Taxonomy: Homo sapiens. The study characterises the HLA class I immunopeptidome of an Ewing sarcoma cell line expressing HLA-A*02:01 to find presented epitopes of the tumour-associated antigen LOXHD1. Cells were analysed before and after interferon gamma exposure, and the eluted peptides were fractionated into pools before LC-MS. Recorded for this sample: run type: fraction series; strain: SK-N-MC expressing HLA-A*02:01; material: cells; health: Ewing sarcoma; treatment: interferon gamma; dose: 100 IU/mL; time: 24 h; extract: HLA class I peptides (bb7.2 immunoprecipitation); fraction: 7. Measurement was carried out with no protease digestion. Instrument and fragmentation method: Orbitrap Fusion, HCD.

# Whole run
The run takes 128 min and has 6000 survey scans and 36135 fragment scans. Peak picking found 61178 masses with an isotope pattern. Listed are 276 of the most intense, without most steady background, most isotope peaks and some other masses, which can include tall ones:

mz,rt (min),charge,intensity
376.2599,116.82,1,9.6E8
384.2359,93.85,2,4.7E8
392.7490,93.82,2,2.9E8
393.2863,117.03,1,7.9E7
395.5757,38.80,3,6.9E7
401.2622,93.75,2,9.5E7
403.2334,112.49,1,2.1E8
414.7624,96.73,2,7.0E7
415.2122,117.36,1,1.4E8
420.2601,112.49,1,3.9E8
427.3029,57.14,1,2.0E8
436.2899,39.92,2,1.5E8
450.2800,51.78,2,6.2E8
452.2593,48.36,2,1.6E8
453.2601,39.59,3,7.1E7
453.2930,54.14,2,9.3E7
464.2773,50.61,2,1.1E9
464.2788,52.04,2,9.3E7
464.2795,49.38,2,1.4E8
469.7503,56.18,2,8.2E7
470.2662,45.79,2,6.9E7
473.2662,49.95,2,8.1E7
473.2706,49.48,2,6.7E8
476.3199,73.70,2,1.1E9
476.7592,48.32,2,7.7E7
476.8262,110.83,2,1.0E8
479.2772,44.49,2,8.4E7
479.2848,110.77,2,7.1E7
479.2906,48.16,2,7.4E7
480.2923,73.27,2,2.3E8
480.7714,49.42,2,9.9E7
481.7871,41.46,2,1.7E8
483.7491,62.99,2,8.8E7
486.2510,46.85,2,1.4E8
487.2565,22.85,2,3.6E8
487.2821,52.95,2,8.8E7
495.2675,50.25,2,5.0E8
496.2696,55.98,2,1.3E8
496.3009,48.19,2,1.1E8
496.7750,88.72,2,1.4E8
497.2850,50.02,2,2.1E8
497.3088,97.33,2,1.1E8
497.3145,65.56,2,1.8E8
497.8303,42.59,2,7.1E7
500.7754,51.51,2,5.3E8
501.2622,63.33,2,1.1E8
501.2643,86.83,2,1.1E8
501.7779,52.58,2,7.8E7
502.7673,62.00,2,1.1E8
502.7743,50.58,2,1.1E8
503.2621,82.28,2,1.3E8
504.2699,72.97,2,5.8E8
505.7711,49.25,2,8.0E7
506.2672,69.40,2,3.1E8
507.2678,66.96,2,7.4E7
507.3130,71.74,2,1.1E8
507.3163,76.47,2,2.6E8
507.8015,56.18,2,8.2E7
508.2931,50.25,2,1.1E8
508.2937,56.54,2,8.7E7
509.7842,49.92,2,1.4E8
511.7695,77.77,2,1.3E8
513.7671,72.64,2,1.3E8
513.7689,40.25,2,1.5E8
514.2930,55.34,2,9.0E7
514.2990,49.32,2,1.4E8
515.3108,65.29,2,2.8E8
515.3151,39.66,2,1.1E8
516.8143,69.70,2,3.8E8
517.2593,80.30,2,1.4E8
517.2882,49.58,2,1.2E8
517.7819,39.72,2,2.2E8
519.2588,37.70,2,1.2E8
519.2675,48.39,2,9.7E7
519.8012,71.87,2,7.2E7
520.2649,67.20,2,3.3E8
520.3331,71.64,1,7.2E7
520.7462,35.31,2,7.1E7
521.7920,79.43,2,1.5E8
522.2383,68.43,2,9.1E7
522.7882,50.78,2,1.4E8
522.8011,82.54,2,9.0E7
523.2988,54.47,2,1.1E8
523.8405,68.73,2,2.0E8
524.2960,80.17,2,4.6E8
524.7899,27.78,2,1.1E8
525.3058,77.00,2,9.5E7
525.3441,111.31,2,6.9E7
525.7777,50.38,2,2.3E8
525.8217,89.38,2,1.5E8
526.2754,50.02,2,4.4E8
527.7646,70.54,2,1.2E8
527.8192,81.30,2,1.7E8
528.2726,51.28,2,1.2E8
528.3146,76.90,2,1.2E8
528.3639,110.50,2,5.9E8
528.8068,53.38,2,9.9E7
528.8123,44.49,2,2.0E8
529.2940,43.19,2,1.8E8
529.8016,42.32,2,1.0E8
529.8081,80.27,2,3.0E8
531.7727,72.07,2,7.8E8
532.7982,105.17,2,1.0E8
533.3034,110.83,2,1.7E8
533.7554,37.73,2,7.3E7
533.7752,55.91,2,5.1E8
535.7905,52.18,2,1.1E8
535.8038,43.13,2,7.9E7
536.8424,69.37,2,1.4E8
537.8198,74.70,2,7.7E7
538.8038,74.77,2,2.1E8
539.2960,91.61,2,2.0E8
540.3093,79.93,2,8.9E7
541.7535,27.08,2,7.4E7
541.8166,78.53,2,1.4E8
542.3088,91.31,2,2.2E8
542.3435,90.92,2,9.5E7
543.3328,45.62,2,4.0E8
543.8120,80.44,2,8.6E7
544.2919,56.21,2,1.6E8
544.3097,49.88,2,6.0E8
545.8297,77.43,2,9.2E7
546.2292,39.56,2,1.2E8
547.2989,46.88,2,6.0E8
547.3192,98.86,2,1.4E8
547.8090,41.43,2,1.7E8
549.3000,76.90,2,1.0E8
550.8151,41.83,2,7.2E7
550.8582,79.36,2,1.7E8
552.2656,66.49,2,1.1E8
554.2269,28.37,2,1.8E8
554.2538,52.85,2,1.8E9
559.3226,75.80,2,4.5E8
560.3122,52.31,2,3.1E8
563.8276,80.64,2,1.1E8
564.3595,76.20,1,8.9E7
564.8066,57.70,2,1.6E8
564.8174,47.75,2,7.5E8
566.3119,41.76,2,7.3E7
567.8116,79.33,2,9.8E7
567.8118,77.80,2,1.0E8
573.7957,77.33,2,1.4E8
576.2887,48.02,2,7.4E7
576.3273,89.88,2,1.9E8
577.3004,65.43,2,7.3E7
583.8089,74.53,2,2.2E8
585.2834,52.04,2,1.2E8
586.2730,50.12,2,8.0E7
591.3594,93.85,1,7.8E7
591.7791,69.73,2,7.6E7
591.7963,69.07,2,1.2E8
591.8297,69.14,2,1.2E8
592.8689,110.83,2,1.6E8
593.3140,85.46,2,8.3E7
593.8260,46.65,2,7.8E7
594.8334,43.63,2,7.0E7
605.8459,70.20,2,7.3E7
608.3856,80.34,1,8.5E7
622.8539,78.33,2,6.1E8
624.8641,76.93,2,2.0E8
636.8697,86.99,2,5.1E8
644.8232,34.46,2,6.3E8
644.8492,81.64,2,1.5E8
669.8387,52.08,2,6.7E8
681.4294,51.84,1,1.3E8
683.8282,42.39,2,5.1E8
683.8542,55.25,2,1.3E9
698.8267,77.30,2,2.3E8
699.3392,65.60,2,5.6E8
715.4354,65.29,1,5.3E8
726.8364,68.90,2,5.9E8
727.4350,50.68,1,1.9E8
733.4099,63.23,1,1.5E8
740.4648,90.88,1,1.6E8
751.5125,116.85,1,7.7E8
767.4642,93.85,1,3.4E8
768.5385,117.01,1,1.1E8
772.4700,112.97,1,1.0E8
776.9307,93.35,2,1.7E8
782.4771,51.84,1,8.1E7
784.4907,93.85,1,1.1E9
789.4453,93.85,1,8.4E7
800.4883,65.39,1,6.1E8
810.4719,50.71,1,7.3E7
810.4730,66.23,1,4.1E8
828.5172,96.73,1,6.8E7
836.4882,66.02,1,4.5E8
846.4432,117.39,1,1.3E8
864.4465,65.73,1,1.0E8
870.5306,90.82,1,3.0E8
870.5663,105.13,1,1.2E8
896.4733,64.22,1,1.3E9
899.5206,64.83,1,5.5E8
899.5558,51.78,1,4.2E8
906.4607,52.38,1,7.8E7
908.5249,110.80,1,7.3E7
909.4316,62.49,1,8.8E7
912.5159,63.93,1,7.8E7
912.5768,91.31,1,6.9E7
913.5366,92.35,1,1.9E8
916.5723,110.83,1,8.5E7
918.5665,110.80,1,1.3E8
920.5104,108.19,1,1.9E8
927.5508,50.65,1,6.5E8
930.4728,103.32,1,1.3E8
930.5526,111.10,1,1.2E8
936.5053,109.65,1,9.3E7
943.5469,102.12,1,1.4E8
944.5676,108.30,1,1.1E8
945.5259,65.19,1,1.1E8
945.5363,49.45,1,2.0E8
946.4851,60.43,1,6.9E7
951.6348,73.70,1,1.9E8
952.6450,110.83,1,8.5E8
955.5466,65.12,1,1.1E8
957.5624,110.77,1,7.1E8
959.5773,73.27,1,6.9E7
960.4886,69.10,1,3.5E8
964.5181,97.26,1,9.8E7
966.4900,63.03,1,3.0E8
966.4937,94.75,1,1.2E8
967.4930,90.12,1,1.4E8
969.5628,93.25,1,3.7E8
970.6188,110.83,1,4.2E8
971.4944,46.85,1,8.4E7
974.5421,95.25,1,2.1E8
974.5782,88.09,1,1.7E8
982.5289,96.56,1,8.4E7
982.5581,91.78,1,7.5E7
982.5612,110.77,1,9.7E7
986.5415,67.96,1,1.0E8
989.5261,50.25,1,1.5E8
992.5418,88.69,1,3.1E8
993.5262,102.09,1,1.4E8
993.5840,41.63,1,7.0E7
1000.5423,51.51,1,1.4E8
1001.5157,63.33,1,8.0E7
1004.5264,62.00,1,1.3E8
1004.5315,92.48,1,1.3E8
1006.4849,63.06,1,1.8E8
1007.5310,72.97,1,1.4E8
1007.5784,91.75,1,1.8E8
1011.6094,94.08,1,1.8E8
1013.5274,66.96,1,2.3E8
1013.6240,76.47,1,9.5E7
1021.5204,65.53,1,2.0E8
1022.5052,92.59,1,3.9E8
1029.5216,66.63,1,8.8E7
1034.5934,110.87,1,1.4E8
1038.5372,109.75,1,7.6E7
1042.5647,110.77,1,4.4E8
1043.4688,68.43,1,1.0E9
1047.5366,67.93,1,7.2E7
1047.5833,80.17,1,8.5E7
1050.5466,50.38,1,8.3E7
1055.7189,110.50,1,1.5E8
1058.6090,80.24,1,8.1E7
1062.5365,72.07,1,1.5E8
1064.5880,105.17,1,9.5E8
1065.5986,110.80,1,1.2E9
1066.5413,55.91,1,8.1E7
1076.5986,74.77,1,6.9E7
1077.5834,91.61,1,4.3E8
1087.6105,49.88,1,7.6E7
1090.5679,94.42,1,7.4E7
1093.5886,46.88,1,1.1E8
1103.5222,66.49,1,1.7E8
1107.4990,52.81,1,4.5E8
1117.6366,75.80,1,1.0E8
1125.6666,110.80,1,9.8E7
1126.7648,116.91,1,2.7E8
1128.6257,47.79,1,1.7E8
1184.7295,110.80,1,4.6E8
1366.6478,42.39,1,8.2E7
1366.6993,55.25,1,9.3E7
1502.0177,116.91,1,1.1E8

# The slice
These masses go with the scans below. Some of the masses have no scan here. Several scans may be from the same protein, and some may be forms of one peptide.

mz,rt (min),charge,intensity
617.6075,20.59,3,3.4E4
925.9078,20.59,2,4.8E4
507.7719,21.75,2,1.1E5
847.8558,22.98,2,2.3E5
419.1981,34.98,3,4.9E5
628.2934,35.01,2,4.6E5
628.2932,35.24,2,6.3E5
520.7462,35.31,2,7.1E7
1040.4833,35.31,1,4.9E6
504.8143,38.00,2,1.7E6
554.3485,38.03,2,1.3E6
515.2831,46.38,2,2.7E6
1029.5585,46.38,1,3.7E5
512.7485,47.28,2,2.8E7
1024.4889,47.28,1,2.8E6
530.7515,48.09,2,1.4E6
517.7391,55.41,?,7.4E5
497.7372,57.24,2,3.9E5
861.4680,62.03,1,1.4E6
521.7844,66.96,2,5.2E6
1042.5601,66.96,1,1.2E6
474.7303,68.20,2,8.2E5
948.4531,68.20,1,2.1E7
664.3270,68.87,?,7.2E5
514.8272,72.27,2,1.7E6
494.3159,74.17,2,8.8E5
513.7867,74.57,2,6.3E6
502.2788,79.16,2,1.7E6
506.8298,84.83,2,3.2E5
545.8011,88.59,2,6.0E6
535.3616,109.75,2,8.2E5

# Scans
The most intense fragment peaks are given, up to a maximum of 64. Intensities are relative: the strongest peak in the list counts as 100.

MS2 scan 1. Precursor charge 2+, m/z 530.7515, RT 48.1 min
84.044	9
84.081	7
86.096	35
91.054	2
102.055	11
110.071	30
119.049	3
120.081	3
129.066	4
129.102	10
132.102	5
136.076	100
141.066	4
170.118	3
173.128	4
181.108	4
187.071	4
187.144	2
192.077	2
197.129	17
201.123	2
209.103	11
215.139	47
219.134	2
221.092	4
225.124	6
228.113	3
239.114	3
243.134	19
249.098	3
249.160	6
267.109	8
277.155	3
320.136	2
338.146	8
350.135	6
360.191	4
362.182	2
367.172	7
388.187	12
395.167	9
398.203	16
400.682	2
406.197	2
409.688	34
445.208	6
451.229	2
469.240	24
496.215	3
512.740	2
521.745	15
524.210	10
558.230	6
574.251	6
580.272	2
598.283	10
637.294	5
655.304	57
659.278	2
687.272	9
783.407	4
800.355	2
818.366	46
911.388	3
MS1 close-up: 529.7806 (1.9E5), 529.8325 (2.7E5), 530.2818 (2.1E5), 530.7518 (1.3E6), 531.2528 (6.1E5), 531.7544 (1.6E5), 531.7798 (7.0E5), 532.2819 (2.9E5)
Annotated peaks:
132.102: y1 +L
398.203: y3 +HE
469.240: y4 +A
598.283: y5 +E
655.304: y6 +G
818.366: y7 +Y
409.688: y7++
243.134: b2 +EL
406.197: b3 +Y
800.355: b7
400.682: b7++
451.229: y4-H2O
580.272: y5-H2O
637.294: y6-H2O
225.124: b2-H2O
388.187: b3-H2O
445.208: b4-H2O
574.251: b5-H2O
911.388: b8-H2O
102.055: a1
215.139: a2
521.745: prec-H2O++
181.108: internal-AH-CO
187.071: internal-GE
209.103: internal-AH
221.092: internal-YG
239.114: internal-HE-CO
249.098: internal-HE-H2O
249.160: internal-LY-CO
267.109: internal-HE
277.155: internal-LY
320.136: internal-EAH-H2O
338.146: internal-EAH
350.135: internal-YGE
395.167: internal-GEAH
84.044: immonium E-H2O
86.096: immonium L/I
110.071: immonium H
136.076: immonium Y
Top candidate: ELYGEAHEL
Confidence: 0.99
Could also be: n/a

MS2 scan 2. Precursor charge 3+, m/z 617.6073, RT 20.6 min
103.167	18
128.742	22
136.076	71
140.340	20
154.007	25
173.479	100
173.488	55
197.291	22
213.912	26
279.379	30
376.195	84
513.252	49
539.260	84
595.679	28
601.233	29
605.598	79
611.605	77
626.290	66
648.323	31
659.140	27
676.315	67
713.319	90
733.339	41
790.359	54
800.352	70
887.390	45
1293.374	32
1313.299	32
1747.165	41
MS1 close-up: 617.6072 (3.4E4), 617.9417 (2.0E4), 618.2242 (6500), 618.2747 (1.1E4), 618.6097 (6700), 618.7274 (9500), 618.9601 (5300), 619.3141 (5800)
Annotated peaks:
376.195: y4
539.260: y5 +Y
626.290: y6 +S
713.319: y7 +S
800.352: y8 +S
887.390: y9 +S
513.252: b5
676.315: b6 +Y
733.339: b7 +G
790.359: b8 +G
648.323: a6
611.605: prec-H2O+++
136.076: immonium Y
Top candidate: RNQGGYGGSSSSSSYGSGR
Confidence: 0.99
Could also be: n/a

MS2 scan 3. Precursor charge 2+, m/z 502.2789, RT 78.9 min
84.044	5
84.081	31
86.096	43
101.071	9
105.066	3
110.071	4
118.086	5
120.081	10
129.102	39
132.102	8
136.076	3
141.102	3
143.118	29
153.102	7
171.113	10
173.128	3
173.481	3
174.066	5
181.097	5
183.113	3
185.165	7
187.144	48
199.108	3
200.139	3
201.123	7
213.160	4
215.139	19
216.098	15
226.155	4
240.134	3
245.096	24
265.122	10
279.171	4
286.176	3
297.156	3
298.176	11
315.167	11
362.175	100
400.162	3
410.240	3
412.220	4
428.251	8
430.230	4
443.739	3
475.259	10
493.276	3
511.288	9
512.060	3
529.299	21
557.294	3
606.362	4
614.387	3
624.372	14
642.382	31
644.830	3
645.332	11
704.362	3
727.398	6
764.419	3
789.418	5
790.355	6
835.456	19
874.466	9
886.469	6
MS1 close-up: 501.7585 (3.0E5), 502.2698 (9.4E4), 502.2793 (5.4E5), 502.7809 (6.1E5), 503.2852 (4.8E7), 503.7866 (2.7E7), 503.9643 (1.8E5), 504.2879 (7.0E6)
Annotated peaks:
118.086: y1 +V
265.122: y2 +M[Oxidation]
362.175: y3 +P
475.259: y4 +I
789.418: y7 +SQV
215.139: b2 +TL
430.230: b4 +SQ
529.299: b5 +V
642.382: b6 +I
886.469: b8 +PM[Oxidation]
201.123: y2-CH4SO
298.176: y3-CH4SO
412.220: b4-H2O
511.288: b5-H2O
624.372: b6-H2O
187.144: a2
614.387: a6
493.276: prec-H2O++
185.165: internal-VI-CO
213.160: internal-VI
216.098: internal-SQ
245.096: internal-PM[Oxidation]
297.156: internal-SQV-H2O
315.167: internal-SQV
428.251: internal-LSQV
84.044: immonium Q-NH3
86.096: immonium L/I
101.071: immonium Q
Top candidate: TLSQVIPM[Oxidation]V
Confidence: 0.99
Could also be: n/a

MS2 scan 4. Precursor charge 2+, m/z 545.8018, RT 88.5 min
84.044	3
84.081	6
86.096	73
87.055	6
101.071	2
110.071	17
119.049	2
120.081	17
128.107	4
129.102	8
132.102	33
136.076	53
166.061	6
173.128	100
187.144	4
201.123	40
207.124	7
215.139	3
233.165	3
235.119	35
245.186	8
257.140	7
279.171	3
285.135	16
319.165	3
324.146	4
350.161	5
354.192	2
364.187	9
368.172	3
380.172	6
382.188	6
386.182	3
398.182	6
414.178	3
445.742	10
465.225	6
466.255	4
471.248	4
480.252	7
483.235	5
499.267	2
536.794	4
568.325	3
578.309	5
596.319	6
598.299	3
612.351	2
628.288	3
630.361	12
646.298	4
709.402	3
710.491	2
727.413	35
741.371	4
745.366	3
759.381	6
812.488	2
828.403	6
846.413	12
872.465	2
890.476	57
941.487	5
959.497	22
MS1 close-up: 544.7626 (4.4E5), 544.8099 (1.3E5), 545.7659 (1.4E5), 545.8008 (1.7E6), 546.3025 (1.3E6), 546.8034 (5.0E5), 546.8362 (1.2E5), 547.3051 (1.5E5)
Annotated peaks:
132.102: y1 +L
245.186: y2 +L
630.361: y5 +HFT
727.413: y6 +P
890.476: y7 +Y
445.742: y7++
201.123: b2 +SL
364.187: b3 +Y
598.299: b5 +PH
745.366: b6 +F
846.413: b7 +T
959.497: b8 +L
480.252: b8++
612.351: y5-H2O
709.402: y6-H2O
872.465: y7-H2O
828.403: b7-H2O
941.487: b8-H2O
471.248: b8-H2O++
173.128: a2
536.794: prec-H2O++
187.144: internal-TL-CO
207.124: internal-PH-CO
215.139: internal-TL
235.119: internal-PH
257.140: internal-HF-CO
285.135: internal-HF
368.172: internal-HFT-H2O
382.188: internal-PHF
386.182: internal-HFT
398.182: internal-YPH
483.235: internal-PHFT
499.267: internal-HFTL
596.319: internal-PHFTL
86.096: immonium L/I
110.071: immonium H
120.081: immonium F
136.076: immonium Y
Top candidate: SLYPHFTLL
Confidence: 0.99
Could also be: n/a

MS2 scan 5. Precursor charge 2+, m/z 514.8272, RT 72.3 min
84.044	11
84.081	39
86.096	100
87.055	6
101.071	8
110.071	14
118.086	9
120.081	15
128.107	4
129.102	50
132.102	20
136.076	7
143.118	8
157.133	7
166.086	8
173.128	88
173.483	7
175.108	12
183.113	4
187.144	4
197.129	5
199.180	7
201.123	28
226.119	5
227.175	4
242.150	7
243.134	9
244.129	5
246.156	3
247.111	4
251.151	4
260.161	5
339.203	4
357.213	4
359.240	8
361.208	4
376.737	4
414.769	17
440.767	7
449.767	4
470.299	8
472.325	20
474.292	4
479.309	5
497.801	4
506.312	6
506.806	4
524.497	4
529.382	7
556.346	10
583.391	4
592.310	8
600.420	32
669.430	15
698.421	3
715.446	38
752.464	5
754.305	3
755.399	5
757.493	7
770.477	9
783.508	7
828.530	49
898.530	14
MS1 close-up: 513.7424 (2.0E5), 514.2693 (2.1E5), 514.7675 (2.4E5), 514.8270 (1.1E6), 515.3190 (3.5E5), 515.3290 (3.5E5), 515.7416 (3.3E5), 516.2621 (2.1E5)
Annotated peaks:
246.156: y2 +RA
359.240: y3 +I
472.325: y4 +L
600.420: y5 +K
715.446: y6 +D
828.530: y7 +L
414.769: y7++
201.123: b2 +SI
470.299: b8++
583.391: y5-NH3
698.421: y6-NH3
183.113: b2-H2O
173.128: a2
506.312: prec-NH3++
199.180: internal-IL-CO
227.175: internal-IL
244.129: internal-DK
357.213: internal-LDK
84.081: immonium K-NH3
86.096: immonium L/I
Top candidate: SILDKLIRA
Confidence: 0.99
Could also be: n/a

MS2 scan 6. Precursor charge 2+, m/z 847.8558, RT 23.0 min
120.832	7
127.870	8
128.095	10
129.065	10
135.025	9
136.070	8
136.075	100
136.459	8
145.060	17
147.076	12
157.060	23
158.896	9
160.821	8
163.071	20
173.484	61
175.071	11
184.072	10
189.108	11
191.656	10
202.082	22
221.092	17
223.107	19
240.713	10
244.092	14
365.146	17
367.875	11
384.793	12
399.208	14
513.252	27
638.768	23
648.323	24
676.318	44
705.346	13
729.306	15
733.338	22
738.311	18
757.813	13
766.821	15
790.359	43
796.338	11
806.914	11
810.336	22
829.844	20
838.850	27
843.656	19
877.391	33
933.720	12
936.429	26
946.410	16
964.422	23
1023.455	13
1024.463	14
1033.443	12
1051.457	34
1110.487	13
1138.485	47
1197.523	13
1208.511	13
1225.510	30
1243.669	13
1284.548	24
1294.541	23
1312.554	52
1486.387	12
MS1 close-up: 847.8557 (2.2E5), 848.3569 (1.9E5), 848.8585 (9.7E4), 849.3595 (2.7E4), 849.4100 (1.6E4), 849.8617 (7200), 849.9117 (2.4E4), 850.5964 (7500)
Relative to scan 2, the neutral mass is about 156.10 Da lighter. Recurring here: that scan's b5, b6, b7 and b8.
Annotated peaks:
163.071: y2 +SG
399.208: b3 +RNQ
513.252: b5 +GG
676.318: b6 +Y
733.338: b7 +G
790.359: b8 +G
877.391: b9 +S
964.422: b10 +S
1051.457: b11 +S
1138.485: b12 +S
1225.510: b13 +S
1312.554: b14 +S
738.311: b15++ +Y
766.821: b16++ +G
810.336: b17++ +S
145.060: y2-H2O
202.082: y3-H2O
365.146: y4-H2O
946.410: b10-H2O
1033.443: b11-H2O
1294.541: b14-H2O
729.306: b15-H2O++
757.813: b16-H2O++
648.323: a6
705.346: a7
936.429: a10
1023.455: a11
1110.487: a12
1197.523: a13
1284.548: a14
838.850: prec-H2O++
147.076: internal-SS-CO
157.060: internal-SS-H2O
175.071: internal-SS
221.092: internal-GY
136.075: immonium Y
1024.463: a11 isotope
Top candidate: RNQGGYGGSSSSSSYGSG
Confidence: 0.99
Could also be: n/a

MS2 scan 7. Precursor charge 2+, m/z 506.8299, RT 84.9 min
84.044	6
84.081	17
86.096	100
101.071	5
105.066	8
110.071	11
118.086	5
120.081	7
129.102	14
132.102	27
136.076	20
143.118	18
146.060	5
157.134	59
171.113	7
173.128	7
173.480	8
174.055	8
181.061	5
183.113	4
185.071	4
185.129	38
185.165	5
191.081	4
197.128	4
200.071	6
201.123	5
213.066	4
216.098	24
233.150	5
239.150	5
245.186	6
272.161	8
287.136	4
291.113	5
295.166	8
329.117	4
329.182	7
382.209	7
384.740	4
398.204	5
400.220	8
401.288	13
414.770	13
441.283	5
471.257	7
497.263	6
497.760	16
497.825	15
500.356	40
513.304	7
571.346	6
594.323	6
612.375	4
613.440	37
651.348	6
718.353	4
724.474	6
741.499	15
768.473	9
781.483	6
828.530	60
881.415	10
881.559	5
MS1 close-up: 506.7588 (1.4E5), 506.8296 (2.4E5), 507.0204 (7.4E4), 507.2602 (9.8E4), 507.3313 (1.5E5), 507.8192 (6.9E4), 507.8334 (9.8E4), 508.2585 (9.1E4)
Annotated peaks:
132.102: y1 +L
245.186: y2 +L
401.288: y3 +R
500.356: y4 +V
613.440: y5 +I
741.499: y6 +Q
828.530: y7 +S
414.770: y7++
185.129: b2 +AL
272.161: b3 +S
400.220: b4 +Q
513.304: b5 +I
612.375: b6 +V
768.473: b7 +R
384.740: b7++
881.559: b8 +L
441.283: b8++
724.474: y6-NH3
382.209: b4-H2O
157.134: a2
497.825: prec-H2O++
173.128: internal-LS-CO
183.113: internal-LS-H2O
201.123: internal-LS
216.098: internal-SQ
329.182: internal-LSQ
84.044: immonium Q-NH3
86.096: immonium L/I
101.071: immonium Q
Top candidate: ALSQIVRLL
Confidence: 0.99
Could also be: n/a

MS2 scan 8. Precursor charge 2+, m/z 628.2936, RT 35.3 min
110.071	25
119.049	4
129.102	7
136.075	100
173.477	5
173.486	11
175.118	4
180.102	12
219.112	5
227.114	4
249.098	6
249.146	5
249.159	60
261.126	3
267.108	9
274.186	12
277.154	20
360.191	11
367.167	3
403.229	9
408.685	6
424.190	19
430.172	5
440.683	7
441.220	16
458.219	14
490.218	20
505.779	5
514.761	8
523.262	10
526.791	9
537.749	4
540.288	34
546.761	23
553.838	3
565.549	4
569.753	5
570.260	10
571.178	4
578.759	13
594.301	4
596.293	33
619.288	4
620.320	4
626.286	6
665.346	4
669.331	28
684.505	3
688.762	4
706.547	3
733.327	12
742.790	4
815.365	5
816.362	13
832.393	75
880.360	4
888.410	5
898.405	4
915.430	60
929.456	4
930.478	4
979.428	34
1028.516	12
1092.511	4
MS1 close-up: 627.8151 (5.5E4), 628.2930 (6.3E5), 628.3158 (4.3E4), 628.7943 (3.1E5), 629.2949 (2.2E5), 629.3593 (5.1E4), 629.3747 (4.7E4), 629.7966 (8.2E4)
Annotated peaks:
274.186: y2 +RV
403.229: y3 +E
540.288: y4 +H
669.331: y5 +E
832.393: y6 +Y
979.428: y7 +M[Oxidation]
490.218: y7++
1092.511: y8 +L
546.761: y8++
277.154: b2 +YL
424.190: b3 +M[Oxidation]
569.753: b8++
523.262: y4-NH3
815.365: y6-NH3
915.430: y7-CH4SO
458.219: y7-CH4SO++
1028.516: y8-CH4SO
514.761: y8-CH4SO++
360.191: b3-CH4SO
249.159: a2
596.293: prec-CH4SO++
619.288: prec-H2O++
249.098: internal-EH-H2O
261.126: internal-LM[Oxidation]
267.108: internal-EH
430.172: internal-YEH
110.071: immonium H
136.075: immonium Y
Top candidate: YLM[Oxidation]YEHERV
Confidence: 0.99
Could also be: n/a

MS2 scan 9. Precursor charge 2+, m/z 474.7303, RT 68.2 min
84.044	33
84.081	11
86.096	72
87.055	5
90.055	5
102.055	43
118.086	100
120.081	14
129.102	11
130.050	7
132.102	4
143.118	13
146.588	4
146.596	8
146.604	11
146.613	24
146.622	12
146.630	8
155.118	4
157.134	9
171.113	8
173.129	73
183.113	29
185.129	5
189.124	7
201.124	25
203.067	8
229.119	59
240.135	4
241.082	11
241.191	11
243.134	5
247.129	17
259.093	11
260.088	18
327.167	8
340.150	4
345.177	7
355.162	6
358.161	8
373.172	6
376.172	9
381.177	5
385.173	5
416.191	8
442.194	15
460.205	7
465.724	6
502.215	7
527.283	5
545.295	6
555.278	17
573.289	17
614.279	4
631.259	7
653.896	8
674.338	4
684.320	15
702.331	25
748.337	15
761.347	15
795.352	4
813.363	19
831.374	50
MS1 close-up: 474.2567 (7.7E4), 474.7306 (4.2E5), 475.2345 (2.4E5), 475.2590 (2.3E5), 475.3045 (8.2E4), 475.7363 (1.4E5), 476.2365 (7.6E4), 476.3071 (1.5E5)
Annotated peaks:
118.086: y1 +V
247.129: y2 +E
376.172: y3 +E
748.337: y7
201.124: b2 +SL
460.205: b5 +SDG
573.289: b6 +L
702.331: b7 +E
831.374: b8 +E
229.119: y2-H2O
358.161: y3-H2O
183.113: b2-H2O
385.173: b4-H2O
442.194: b5-H2O
555.278: b6-H2O
684.320: b7-H2O
813.363: b8-H2O
173.129: a2
545.295: a6
674.338: a7
465.724: prec-H2O++
143.118: internal-GL-CO
171.113: internal-GL
203.067: internal-SD
241.082: internal-EE-H2O
243.134: internal-LE
259.093: internal-EE
260.088: internal-SDG
373.172: internal-LSDG
84.044: immonium E-H2O
86.096: immonium L/I
102.055: immonium E
Top candidate: SLSDGLEEV
Confidence: 0.90
Could also be: LSGSLDEEV (confidence 0.05)
The fragments do not clearly separate these candidates.

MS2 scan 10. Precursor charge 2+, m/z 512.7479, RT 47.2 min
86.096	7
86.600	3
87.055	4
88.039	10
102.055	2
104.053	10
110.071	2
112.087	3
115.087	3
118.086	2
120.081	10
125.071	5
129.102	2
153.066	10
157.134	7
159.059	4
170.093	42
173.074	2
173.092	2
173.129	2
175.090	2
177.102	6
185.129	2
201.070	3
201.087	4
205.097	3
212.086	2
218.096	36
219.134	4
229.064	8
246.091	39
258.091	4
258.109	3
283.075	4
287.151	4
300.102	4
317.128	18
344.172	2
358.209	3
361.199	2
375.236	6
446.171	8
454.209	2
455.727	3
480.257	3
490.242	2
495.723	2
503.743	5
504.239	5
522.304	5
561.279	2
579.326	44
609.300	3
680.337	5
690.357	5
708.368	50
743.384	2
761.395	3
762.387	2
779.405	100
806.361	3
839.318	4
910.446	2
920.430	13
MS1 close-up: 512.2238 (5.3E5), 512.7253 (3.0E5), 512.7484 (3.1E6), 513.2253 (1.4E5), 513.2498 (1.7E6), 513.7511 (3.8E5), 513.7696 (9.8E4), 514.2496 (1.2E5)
Annotated peaks:
118.086: y1 +V
219.134: y2 +T
375.236: y3 +R
522.304: y4 +F
579.326: y5 +G
708.368: y6 +E
779.405: y7 +A
910.446: y8 +M
455.727: y8++
246.091: b2 +NM
317.128: b3 +A
446.171: b4 +E
806.361: b7 +GFR
454.209: b8++ +T
358.209: y3-NH3
690.357: y6-H2O
761.395: y7-H2O
762.387: y7-NH3
229.064: b2-NH3
300.102: b3-NH3
87.055: a1
218.096: a2
503.743: prec-H2O++
504.239: prec-NH3++
173.092: internal-AE-CO
177.102: internal-GF-CO
201.087: internal-AE
205.097: internal-GF
258.109: internal-AEG
361.199: internal-GFR
490.242: internal-EGFR
102.055: immonium E
104.053: immonium M
112.087: immonium R-NH3
120.081: immonium F
Top candidate: NMAEGFRTV
Confidence: 0.99
Could also be: n/a

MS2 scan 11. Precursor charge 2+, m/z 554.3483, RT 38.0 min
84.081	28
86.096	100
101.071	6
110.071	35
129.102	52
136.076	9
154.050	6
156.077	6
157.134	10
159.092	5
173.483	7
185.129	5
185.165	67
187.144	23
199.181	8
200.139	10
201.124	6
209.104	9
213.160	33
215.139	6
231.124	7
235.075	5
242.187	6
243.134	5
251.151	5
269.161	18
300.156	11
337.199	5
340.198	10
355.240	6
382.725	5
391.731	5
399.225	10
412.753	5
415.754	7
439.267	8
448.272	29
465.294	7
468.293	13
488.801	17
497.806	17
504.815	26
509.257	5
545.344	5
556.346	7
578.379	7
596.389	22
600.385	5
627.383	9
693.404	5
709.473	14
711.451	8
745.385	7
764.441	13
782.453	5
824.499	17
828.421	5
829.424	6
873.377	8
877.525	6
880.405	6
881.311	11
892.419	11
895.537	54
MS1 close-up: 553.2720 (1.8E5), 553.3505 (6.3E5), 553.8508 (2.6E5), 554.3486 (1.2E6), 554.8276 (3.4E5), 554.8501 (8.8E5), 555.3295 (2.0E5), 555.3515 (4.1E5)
Annotated peaks:
269.161: y2 +HL
340.198: y3 +A
468.293: y4 +K
596.389: y5 +K
709.473: y6 +I
355.240: y6++
824.499: y7 +D
412.753: y7++
895.537: y8 +A
448.272: y8++
504.815: y9++ +L
213.160: b2 +VL
399.225: b4 +AD
488.801: b9++
251.151: y2-H2O
877.525: y8-H2O
439.267: y8-H2O++
185.165: a2
545.344: prec-H2O++
157.134: internal-LA-CO
185.129: internal-LA
200.139: internal-KA
209.104: internal-AH
242.187: internal-IK
300.156: internal-LAD
337.199: internal-KAH
465.294: internal-KKAH
84.081: immonium K-NH3
86.096: immonium L/I
110.071: immonium H
Top candidate: VLADIKKAHL
Confidence: 0.99
Could also be: n/a

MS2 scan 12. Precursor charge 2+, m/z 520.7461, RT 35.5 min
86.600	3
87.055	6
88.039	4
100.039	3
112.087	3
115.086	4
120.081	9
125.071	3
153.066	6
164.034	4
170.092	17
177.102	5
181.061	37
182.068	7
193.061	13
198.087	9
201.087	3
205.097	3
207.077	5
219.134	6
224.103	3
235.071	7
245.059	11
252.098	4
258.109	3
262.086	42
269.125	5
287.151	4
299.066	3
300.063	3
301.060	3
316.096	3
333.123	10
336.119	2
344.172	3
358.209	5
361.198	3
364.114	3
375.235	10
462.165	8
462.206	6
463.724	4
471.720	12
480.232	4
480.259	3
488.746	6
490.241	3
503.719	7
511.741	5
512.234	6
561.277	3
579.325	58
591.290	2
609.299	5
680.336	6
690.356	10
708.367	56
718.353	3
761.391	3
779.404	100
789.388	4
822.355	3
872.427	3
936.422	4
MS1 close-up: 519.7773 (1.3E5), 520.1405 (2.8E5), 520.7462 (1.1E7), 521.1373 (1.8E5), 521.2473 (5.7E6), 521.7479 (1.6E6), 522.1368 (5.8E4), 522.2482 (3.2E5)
Against scan 10, this peptide measures about 16.00 Da heavier. Shared peaks include that scan's y2, y3, y5, y6 and y7. Shifted by that mass, divided by the ion's charge: that scan's b2 to 262.086, b3 to 333.123, b4 to 462.165, b7 to 822.355, b8++ to 462.206.
Annotated peaks:
219.134: y2 +TV
375.235: y3 +R
579.325: y5 +GF
708.367: y6 +E
779.404: y7 +A
463.724: y8++ +M[Oxidation]
262.086: b2 +NM[Oxidation]
333.123: b3 +A
462.165: b4 +E
822.355: b7 +GFR
462.206: b8++ +T
358.209: y3-NH3
690.356: y6-H2O
761.391: y7-H2O
198.087: b2-CH4SO
245.059: b2-NH3
269.125: b3-CH4SO
316.096: b3-NH3
87.055: a1
488.746: prec-CH4SO++
511.741: prec-H2O++
512.234: prec-NH3++
177.102: internal-GF-CO
201.087: internal-AE
205.097: internal-GF
258.109: internal-AEG
361.198: internal-GFR
490.241: internal-EGFR
112.087: immonium R-NH3
120.081: immonium F
Top candidate: NM[Oxidation]AEGFRTV
Confidence: 0.99
Could also be: n/a

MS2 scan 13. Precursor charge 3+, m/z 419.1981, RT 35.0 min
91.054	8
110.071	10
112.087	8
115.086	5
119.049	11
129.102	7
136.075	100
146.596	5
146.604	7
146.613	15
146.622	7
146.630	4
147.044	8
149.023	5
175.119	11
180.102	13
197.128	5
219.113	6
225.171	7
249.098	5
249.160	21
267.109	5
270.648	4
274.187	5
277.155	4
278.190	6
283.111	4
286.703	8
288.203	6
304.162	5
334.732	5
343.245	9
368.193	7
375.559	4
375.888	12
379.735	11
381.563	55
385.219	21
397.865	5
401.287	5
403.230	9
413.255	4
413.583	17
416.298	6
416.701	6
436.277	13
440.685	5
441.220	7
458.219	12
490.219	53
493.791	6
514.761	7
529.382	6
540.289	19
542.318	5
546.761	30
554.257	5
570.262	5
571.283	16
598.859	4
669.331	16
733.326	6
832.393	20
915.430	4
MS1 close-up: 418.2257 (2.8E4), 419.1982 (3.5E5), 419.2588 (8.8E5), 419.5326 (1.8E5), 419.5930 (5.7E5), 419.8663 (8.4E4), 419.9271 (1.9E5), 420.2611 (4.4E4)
The same neutral mass as scan 8, at another charge and at about the same time. Recurring here: scan 8's b2, y2, y3, y4, y5, y6, y7++ and y8++.
Annotated peaks:
274.187: y2 +RV
403.230: y3 +E
540.289: y4 +H
270.648: y4++
669.331: y5 +E
832.393: y6 +Y
416.701: y6++
490.219: y7++ +M[Oxidation]
546.761: y8++ +L
277.155: b2 +YL
385.219: y3-H2O
915.430: y7-CH4SO
458.219: y7-CH4SO++
514.761: y8-CH4SO++
249.160: a2
397.865: prec-CH4SO+++
249.098: internal-EH-H2O
267.109: internal-EH
110.071: immonium H
112.087: immonium R-NH3
136.075: immonium Y
Top candidate: YLM[Oxidation]YEHERV
Confidence: 0.99
Could also be: n/a

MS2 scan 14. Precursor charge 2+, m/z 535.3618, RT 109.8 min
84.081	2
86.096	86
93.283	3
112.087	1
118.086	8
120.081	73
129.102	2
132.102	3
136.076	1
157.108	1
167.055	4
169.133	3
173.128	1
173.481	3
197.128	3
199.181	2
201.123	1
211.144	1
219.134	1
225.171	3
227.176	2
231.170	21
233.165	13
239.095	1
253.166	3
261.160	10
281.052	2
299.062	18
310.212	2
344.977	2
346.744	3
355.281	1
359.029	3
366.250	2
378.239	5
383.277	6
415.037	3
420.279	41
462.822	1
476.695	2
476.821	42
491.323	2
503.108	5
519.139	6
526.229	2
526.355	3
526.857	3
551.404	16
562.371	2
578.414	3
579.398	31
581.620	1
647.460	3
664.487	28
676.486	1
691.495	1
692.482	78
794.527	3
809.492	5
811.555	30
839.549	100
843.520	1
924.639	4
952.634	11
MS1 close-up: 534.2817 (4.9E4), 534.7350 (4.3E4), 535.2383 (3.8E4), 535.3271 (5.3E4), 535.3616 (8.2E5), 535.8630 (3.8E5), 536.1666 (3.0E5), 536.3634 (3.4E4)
Annotated peaks:
118.086: y1 +V
231.170: y2 +L
378.239: y3 +F
491.323: y4 +I
383.277: b3 +RLL
579.398: b5 +PV
692.482: b6 +I
346.744: b6++
839.549: b7 +F
420.279: b7++
952.634: b8 +L
476.821: b8++
253.166: b2-NH3
366.250: b3-NH3
562.371: b5-NH3
355.281: a3
551.404: a5
664.487: a6
811.555: a7
924.639: a8
526.355: prec-H2O++
169.133: internal-PV-CO
197.128: internal-PV
199.181: internal-LL-CO
211.144: internal-LP
227.176: internal-LL
233.165: internal-IF-CO
261.160: internal-IF
310.212: internal-LPV
86.096: immonium L/I
112.087: immonium R-NH3
120.081: immonium F
526.857: prec-H2O++ isotope
Top candidate: RLLPVIFLV
Confidence: 0.99
Could also be: n/a

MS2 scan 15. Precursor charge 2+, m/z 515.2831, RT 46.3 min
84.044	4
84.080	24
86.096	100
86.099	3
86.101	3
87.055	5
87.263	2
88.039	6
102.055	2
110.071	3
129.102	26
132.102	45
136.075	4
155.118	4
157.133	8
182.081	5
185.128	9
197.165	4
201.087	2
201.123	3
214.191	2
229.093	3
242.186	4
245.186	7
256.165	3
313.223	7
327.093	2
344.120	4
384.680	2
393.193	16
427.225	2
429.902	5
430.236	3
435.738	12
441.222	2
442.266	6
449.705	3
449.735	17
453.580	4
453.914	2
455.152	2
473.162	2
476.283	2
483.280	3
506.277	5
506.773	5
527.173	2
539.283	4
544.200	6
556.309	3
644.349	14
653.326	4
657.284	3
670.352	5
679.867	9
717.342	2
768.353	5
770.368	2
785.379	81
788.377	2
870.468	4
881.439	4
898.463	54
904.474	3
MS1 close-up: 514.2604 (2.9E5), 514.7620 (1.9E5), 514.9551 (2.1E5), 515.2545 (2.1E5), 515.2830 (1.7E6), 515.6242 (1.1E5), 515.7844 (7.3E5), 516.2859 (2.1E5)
Annotated peaks:
132.102: y1 +L
245.186: y2 +L
717.342: y6
788.377: y7 +A
242.186: b2 +KI
313.223: b3 +A
442.266: b4 +E
556.309: b5 +N
670.352: b6 +N
785.379: b7 +D
393.193: b7++
898.463: b8 +L
449.735: b8++
770.368: y7-H2O
539.283: b5-NH3
653.326: b6-NH3
768.353: b7-NH3
384.680: b7-NH3++
881.439: b8-NH3
441.222: b8-NH3++
214.191: a2
870.468: a8
506.277: prec-H2O++
506.773: prec-NH3++
157.133: internal-IA-CO
185.128: internal-IA
201.087: internal-AE
229.093: internal-NN
344.120: internal-NND
473.162: internal-ENND
84.044: immonium E-H2O
84.080: immonium K-NH3
86.096: immonium L/I
87.055: immonium N
88.039: immonium D
102.055: immonium E
Top candidate: KIAENNDLL
Confidence: 0.99
Could also be: n/a

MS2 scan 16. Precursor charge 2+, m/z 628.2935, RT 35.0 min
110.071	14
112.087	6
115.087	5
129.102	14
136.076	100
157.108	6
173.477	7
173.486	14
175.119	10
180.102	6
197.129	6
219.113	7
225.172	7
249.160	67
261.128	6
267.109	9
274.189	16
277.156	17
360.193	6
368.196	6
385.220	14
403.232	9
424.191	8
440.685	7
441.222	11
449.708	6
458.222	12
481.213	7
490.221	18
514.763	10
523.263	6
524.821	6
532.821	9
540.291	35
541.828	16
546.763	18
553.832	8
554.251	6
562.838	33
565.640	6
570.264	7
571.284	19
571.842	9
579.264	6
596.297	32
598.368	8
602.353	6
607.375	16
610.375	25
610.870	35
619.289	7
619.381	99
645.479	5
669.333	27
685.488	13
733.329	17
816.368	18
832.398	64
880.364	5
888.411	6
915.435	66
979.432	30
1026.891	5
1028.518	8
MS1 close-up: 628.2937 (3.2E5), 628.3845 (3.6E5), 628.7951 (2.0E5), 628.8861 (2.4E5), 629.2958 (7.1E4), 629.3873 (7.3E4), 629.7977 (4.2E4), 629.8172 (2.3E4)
The same neutral mass as scan 13, in a different charge state and at about the same time. Recurring here: scan 13's b2, y2, y3, y4, y5, y6, y7++ and y8++.
Annotated peaks:
274.189: y2 +RV
403.232: y3 +E
540.291: y4 +H
669.333: y5 +E
832.398: y6 +Y
979.432: y7 +M[Oxidation]
490.221: y7++
546.763: y8++ +L
277.156: b2 +YL
424.191: b3 +M[Oxidation]
385.220: y3-H2O
523.263: y4-NH3
915.435: y7-CH4SO
458.222: y7-CH4SO++
481.213: y7-H2O++
1028.518: y8-CH4SO
514.763: y8-CH4SO++
360.193: b3-CH4SO
249.160: a2
596.297: prec-CH4SO++
619.289: prec-H2O++
261.128: internal-LM[Oxidation]
267.109: internal-EH
110.071: immonium H
112.087: immonium R-NH3
136.076: immonium Y
Top candidate: YLM[Oxidation]YEHERV
Confidence: 0.99
Could also be: n/a

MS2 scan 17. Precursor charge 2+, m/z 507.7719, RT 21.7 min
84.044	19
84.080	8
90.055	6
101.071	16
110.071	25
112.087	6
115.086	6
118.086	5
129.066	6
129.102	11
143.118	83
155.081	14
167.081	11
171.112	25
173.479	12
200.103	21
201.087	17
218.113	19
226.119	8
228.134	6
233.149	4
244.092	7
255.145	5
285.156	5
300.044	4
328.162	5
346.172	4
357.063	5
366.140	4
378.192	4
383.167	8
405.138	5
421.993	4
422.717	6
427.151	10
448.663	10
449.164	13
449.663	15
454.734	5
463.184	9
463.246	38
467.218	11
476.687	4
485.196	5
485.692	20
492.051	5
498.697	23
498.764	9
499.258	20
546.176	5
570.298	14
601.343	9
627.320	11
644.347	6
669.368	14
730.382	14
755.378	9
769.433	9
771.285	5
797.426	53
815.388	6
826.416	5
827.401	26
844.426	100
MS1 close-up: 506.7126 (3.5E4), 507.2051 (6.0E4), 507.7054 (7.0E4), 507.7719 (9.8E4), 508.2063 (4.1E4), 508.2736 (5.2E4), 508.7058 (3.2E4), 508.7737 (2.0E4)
Annotated peaks:
90.055: y1 +A
218.113: y2 +Q
346.172: y3 +Q
601.343: y5 +RV
730.382: y6 +E
844.426: y7 +N
422.717: y7++
171.112: b2 +AV
285.156: b3 +N
570.298: b5 +ER
669.368: b6 +V
797.426: b7 +Q
463.246: b8++ +Q
200.103: y2-H2O
201.087: y2-NH3
328.162: y3-H2O
826.416: y7-H2O
827.401: y7-NH3
454.734: b8-NH3++
143.118: a2
769.433: a7
498.764: prec-H2O++
499.258: prec-NH3++
228.134: internal-VQ
244.092: internal-NE
84.044: immonium E-H2O
101.071: immonium Q
112.087: immonium R-NH3
Top candidate: AVNERVQQA
Confidence: 0.99
Could also be: n/a

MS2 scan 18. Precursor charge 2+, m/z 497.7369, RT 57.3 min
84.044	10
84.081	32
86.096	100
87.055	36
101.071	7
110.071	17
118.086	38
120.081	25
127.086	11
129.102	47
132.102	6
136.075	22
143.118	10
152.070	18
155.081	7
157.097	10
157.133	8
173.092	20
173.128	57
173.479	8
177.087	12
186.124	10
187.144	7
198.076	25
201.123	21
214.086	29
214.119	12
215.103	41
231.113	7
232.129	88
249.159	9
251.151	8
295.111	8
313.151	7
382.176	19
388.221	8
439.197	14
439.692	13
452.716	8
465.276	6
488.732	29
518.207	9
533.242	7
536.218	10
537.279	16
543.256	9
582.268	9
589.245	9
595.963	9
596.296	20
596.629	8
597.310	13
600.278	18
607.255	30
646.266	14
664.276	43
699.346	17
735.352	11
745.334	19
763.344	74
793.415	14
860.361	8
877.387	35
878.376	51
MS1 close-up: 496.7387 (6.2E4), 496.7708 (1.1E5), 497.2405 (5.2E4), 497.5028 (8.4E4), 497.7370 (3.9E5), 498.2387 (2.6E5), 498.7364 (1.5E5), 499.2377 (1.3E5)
Annotated peaks:
118.086: y1 +V
232.129: y2 +N
388.221: y4 +GV
295.111: b2 +FM[Oxidation]
536.218: b5 +GPS
607.255: b6 +A
664.276: b7 +G
763.344: b8 +V
877.387: b9 +N
214.119: y2-H2O
215.103: y2-NH3
231.113: b2-CH4SO
518.207: b5-H2O
543.256: b6-CH4SO
589.245: b6-H2O
600.278: b7-CH4SO
646.266: b7-H2O
699.346: b8-CH4SO
745.334: b8-H2O
860.361: b9-NH3
735.352: a8
488.732: prec-H2O++
313.151: internal-GPSA
87.055: immonium N
120.081: immonium F
Top candidate: FM[Oxidation]GPSAGVNV
Confidence: 0.99
Could also be: n/a

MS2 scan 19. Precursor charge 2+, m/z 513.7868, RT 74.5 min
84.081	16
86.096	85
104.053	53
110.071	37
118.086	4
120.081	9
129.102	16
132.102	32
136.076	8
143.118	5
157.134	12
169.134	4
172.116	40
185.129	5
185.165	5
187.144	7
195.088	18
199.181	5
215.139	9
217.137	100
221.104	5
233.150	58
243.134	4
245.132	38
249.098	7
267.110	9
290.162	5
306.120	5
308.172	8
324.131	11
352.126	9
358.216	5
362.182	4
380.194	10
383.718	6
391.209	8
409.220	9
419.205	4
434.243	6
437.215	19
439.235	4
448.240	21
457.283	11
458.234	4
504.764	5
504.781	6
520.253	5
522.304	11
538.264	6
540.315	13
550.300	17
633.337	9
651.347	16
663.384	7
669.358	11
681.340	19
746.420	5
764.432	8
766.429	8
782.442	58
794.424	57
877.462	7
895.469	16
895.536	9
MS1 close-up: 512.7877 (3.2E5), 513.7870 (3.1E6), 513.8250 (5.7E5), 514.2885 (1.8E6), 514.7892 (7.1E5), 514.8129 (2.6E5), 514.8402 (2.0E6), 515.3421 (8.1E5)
Annotated peaks:
132.102: y1 +L
233.150: y2 +T
540.315: y5 +HGI
669.358: y6 +E
782.442: y7 +L
245.132: b2 +ML
358.216: b3 +L
681.340: b6 +EHG
794.424: b7 +I
895.469: b8 +T
448.240: b8++
215.139: y2-H2O
522.304: y5-H2O
651.347: y6-H2O
764.432: y7-H2O
877.462: b8-H2O
439.235: b8-H2O++
217.137: a2
766.429: a7
504.781: prec-H2O++
195.088: internal-HG
243.134: internal-LE
249.098: internal-EH-H2O
267.110: internal-EH
306.120: internal-EHG-H2O
308.172: internal-HGI
324.131: internal-EHG
362.182: internal-LEH-H2O
380.194: internal-LEH
409.220: internal-HGIT
437.215: internal-LEHG
86.096: immonium L/I
104.053: immonium M
110.071: immonium H
Top candidate: MLLEHGITL
Confidence: 0.99
Could also be: n/a

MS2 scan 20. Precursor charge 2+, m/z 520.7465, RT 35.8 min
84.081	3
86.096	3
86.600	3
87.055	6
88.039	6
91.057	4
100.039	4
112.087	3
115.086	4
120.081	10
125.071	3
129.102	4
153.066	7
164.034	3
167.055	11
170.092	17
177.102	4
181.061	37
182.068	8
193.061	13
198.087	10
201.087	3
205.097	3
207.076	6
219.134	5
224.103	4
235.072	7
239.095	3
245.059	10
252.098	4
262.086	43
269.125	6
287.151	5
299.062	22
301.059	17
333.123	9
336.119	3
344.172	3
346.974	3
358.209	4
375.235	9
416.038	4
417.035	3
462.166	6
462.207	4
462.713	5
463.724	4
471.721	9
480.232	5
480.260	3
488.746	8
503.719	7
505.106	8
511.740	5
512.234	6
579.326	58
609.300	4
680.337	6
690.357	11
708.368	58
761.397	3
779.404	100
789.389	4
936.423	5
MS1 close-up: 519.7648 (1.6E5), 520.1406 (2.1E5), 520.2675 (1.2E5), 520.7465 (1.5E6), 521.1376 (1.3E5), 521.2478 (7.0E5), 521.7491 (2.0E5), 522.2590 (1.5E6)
Same precursor as scan 12 and at about the same time. Shared peaks include scan 12's b4, b8++, y2, y3, y5, y6, y7 and y8++.
Annotated peaks:
219.134: y2 +TV
375.235: y3 +R
579.326: y5 +GF
708.368: y6 +E
779.404: y7 +A
463.724: y8++ +M[Oxidation]
262.086: b2 +NM[Oxidation]
333.123: b3 +A
462.166: b4 +E
462.207: b8++
358.209: y3-NH3
690.357: y6-H2O
761.397: y7-H2O
198.087: b2-CH4SO
245.059: b2-NH3
269.125: b3-CH4SO
87.055: a1
488.746: prec-CH4SO++
511.740: prec-H2O++
512.234: prec-NH3++
177.102: internal-GF-CO
201.087: internal-AE
205.097: internal-GF
112.087: immonium R-NH3
120.081: immonium F
462.713: b8++ isotope
Top candidate: NM[Oxidation]AEGFRTV
Confidence: 0.99
Could also be: n/a

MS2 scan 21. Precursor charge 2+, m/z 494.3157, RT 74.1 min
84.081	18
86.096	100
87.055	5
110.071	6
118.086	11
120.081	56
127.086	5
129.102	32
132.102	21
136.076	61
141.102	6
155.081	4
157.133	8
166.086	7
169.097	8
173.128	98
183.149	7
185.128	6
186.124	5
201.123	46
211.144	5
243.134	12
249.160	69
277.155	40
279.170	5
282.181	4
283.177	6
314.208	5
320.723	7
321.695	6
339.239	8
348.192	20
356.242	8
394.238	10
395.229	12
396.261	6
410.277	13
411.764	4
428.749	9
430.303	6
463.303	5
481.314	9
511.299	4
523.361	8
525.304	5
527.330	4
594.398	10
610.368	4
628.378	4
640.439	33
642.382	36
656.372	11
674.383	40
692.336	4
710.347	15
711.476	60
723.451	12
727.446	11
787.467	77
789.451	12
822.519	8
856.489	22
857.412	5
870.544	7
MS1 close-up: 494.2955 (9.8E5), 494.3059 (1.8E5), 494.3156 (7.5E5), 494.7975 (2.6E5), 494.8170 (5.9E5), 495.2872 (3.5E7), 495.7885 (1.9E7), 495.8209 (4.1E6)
Annotated peaks:
118.086: y1 +V
430.303: y4 +KAL
640.439: y6 +PL
320.723: y6++
711.476: y7 +A
356.242: y7++
277.155: b2 +YI
348.192: b3 +A
870.544: b8
249.160: a2
282.181: internal-IAP
339.239: internal-PLK
410.277: internal-APLK
523.361: internal-PLKAL
84.081: immonium K-NH3
86.096: immonium L/I
136.076: immonium Y
Top candidate: YIAPLKALV
Confidence: 0.65
Could also be: n/a

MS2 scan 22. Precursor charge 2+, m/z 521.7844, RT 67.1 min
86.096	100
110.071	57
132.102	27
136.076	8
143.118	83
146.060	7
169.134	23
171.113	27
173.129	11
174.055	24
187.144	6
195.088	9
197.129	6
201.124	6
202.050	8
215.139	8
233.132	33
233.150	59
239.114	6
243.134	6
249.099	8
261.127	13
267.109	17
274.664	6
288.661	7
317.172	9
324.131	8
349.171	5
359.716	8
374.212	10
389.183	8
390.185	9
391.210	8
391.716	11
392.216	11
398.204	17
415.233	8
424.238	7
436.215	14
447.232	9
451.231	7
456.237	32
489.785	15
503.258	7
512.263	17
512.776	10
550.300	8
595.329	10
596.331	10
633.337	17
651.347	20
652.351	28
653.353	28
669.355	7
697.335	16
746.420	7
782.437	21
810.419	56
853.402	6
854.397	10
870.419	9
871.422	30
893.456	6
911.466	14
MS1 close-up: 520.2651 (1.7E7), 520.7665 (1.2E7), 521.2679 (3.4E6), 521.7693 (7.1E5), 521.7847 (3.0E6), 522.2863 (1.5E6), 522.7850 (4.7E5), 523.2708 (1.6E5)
Relative to scan 19, this peptide measures about 16.00 Da heavier. Recurring here: that scan's y1, y2, y6 and y7. Shifted by that mass: that scan's b2 to 261.127, b3 to 374.212, b6 to 697.335, b7 to 810.419, b8 to 911.466.
Annotated peaks:
132.102: y1 +L
233.150: y2 +T
669.355: y6
782.437: y7 +L
261.127: b2 +M[Oxidation]L
374.212: b3 +L
503.258: b4 +E
697.335: b6 +HG
349.171: b6++
810.419: b7 +I
911.466: b8 +T
456.237: b8++
215.139: y2-H2O
651.347: y6-H2O
197.129: b2-CH4SO
633.337: b6-CH4SO
746.420: b7-CH4SO
893.456: b8-H2O
447.232: b8-H2O++
233.132: a2
489.785: prec-CH4SO++
512.776: prec-H2O++
143.118: internal-GI-CO
171.113: internal-GI
195.088: internal-HG
239.114: internal-EH-CO
243.134: internal-LE
249.099: internal-EH-H2O
267.109: internal-EH
324.131: internal-EHG
86.096: immonium L/I
110.071: immonium H
Top candidate: M[Oxidation]LLEHGITL
Confidence: 0.99
Could also be: n/a

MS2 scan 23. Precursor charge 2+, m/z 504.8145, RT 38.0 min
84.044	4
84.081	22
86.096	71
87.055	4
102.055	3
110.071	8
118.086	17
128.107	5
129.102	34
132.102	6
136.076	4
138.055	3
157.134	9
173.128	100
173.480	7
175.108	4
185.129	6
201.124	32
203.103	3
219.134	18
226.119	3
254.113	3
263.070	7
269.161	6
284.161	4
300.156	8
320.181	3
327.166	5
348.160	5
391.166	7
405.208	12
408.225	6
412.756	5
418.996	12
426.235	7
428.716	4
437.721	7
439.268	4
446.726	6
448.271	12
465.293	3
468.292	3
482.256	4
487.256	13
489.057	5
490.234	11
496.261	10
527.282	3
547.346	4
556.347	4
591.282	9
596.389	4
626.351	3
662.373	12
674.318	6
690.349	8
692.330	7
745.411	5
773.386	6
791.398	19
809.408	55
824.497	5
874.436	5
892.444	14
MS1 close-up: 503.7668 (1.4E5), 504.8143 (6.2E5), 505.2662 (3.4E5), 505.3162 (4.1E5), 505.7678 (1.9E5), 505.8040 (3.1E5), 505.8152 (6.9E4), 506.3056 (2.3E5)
Relative to scan 11, the neutral mass is about 99.07 Da lighter. Shared peaks include scan 11's y2, y4, y5, y7, y7++ and y8++. Shifted by that mass, divided by the ion's charge: that scan's b4 to 300.156 (b3 here), b9++ to 439.268 (b8++ here).
Annotated peaks:
132.102: y1 +L
269.161: y2 +H
468.292: y4 +KA
596.389: y5 +K
824.497: y7 +DI
412.756: y7++
448.271: y8++ +A
185.129: b2 +LA
300.156: b3 +D
439.268: b8++
157.134: a2
465.293: internal-KKAH
84.081: immonium K-NH3
86.096: immonium L/I
110.071: immonium H
Top candidate: LADIKKAHL
Confidence: 0.99
Could also be: n/a
Likely interfering peptide: SIM[Oxidation]DKVTTV/2 at m/z 505.27, with y1 118.086, b2 201.124, y2 219.134, y3 320.181, b3 348.160, y5 547.346, b5 591.282, y6 662.373, b6 690.349, b7 791.398, y7 809.408, b8 892.444

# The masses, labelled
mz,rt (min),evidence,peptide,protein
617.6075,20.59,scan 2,RNQGGYGGSSSSSSYGSGR,HNRNPA1 (or a close relative)
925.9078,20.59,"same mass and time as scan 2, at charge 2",RNQGGYGGSSSSSSYGSGR,HNRNPA1 (or a close relative)
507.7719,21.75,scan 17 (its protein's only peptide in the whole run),AVNERVQQA,PLPBP (rests on one peptide)
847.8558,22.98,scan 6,RNQGGYGGSSSSSSYGSG,HNRNPA1 (or a close relative)
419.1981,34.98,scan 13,YLM[Oxidation]YEHERV,PIKFYVE
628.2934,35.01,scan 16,YLM[Oxidation]YEHERV,PIKFYVE
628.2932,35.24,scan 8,YLM[Oxidation]YEHERV,PIKFYVE
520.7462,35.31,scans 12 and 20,NM[Oxidation]AEGFRTV,OAS3
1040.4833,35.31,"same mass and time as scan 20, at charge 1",NM[Oxidation]AEGFRTV,OAS3
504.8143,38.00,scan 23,LADIKKAHL,ATRX
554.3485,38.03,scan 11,VLADIKKAHL,ATRX
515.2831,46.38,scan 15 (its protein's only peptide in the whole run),KIAENNDLL,BIN1 (rests on one peptide)
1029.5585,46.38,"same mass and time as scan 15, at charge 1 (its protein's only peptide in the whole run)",KIAENNDLL,BIN1 (rests on one peptide)
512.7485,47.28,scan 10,NMAEGFRTV,OAS3
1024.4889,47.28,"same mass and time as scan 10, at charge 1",NMAEGFRTV,OAS3
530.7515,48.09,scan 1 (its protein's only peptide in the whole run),ELYGEAHEL,OTOF (rests on one peptide)
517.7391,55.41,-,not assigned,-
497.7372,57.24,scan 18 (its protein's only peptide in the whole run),FM[Oxidation]GPSAGVNV,NKX2-4 (rests on one peptide)
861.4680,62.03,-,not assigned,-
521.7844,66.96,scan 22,M[Oxidation]LLEHGITL,PIKFYVE
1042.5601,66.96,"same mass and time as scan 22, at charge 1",M[Oxidation]LLEHGITL,PIKFYVE
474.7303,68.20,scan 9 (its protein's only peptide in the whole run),SLSDGLEEV,MTX2 (rests on one peptide)
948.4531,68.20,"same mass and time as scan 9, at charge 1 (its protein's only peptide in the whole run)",SLSDGLEEV,MTX2 (rests on one peptide)
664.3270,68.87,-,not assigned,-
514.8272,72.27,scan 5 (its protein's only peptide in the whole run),SILDKLIRA,EPHA2 (rests on one peptide)
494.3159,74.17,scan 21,YIAPLKALV (uncertain),"ASCC3, if the peptide is right"
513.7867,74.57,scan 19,MLLEHGITL,PIKFYVE
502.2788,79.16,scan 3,TLSQVIPM[Oxidation]V,ZBED4
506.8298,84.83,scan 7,ALSQIVRLL,ASCC3
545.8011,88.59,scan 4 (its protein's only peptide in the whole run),SLYPHFTLL,ALG11 (rests on one peptide)
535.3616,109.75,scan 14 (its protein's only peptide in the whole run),RLLPVIFLV,SFXN4 (rests on one peptide)

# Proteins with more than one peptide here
- Scans 2 and 6: 2 peptides of Heterogeneous nuclear ribonucleoprotein A1 (HNRNPA1, P09651). These scans cover residues 352-370 of its 372 residues. Each could also come from a close relative.
- Scans 8, 13, 16, 19 and 22: 2 peptides of 1-phosphatidylinositol 3-phosphate 5-kinase (PIKFYVE, Q9Y2I7). These scans cover residues 763-771 and 1650-1658 of its 2098 residues.
- Scans 11 and 23: 2 peptides of Transcriptional regulator ATRX (ATRX, P46100). These scans cover residues 398-407 of its 2492 residues.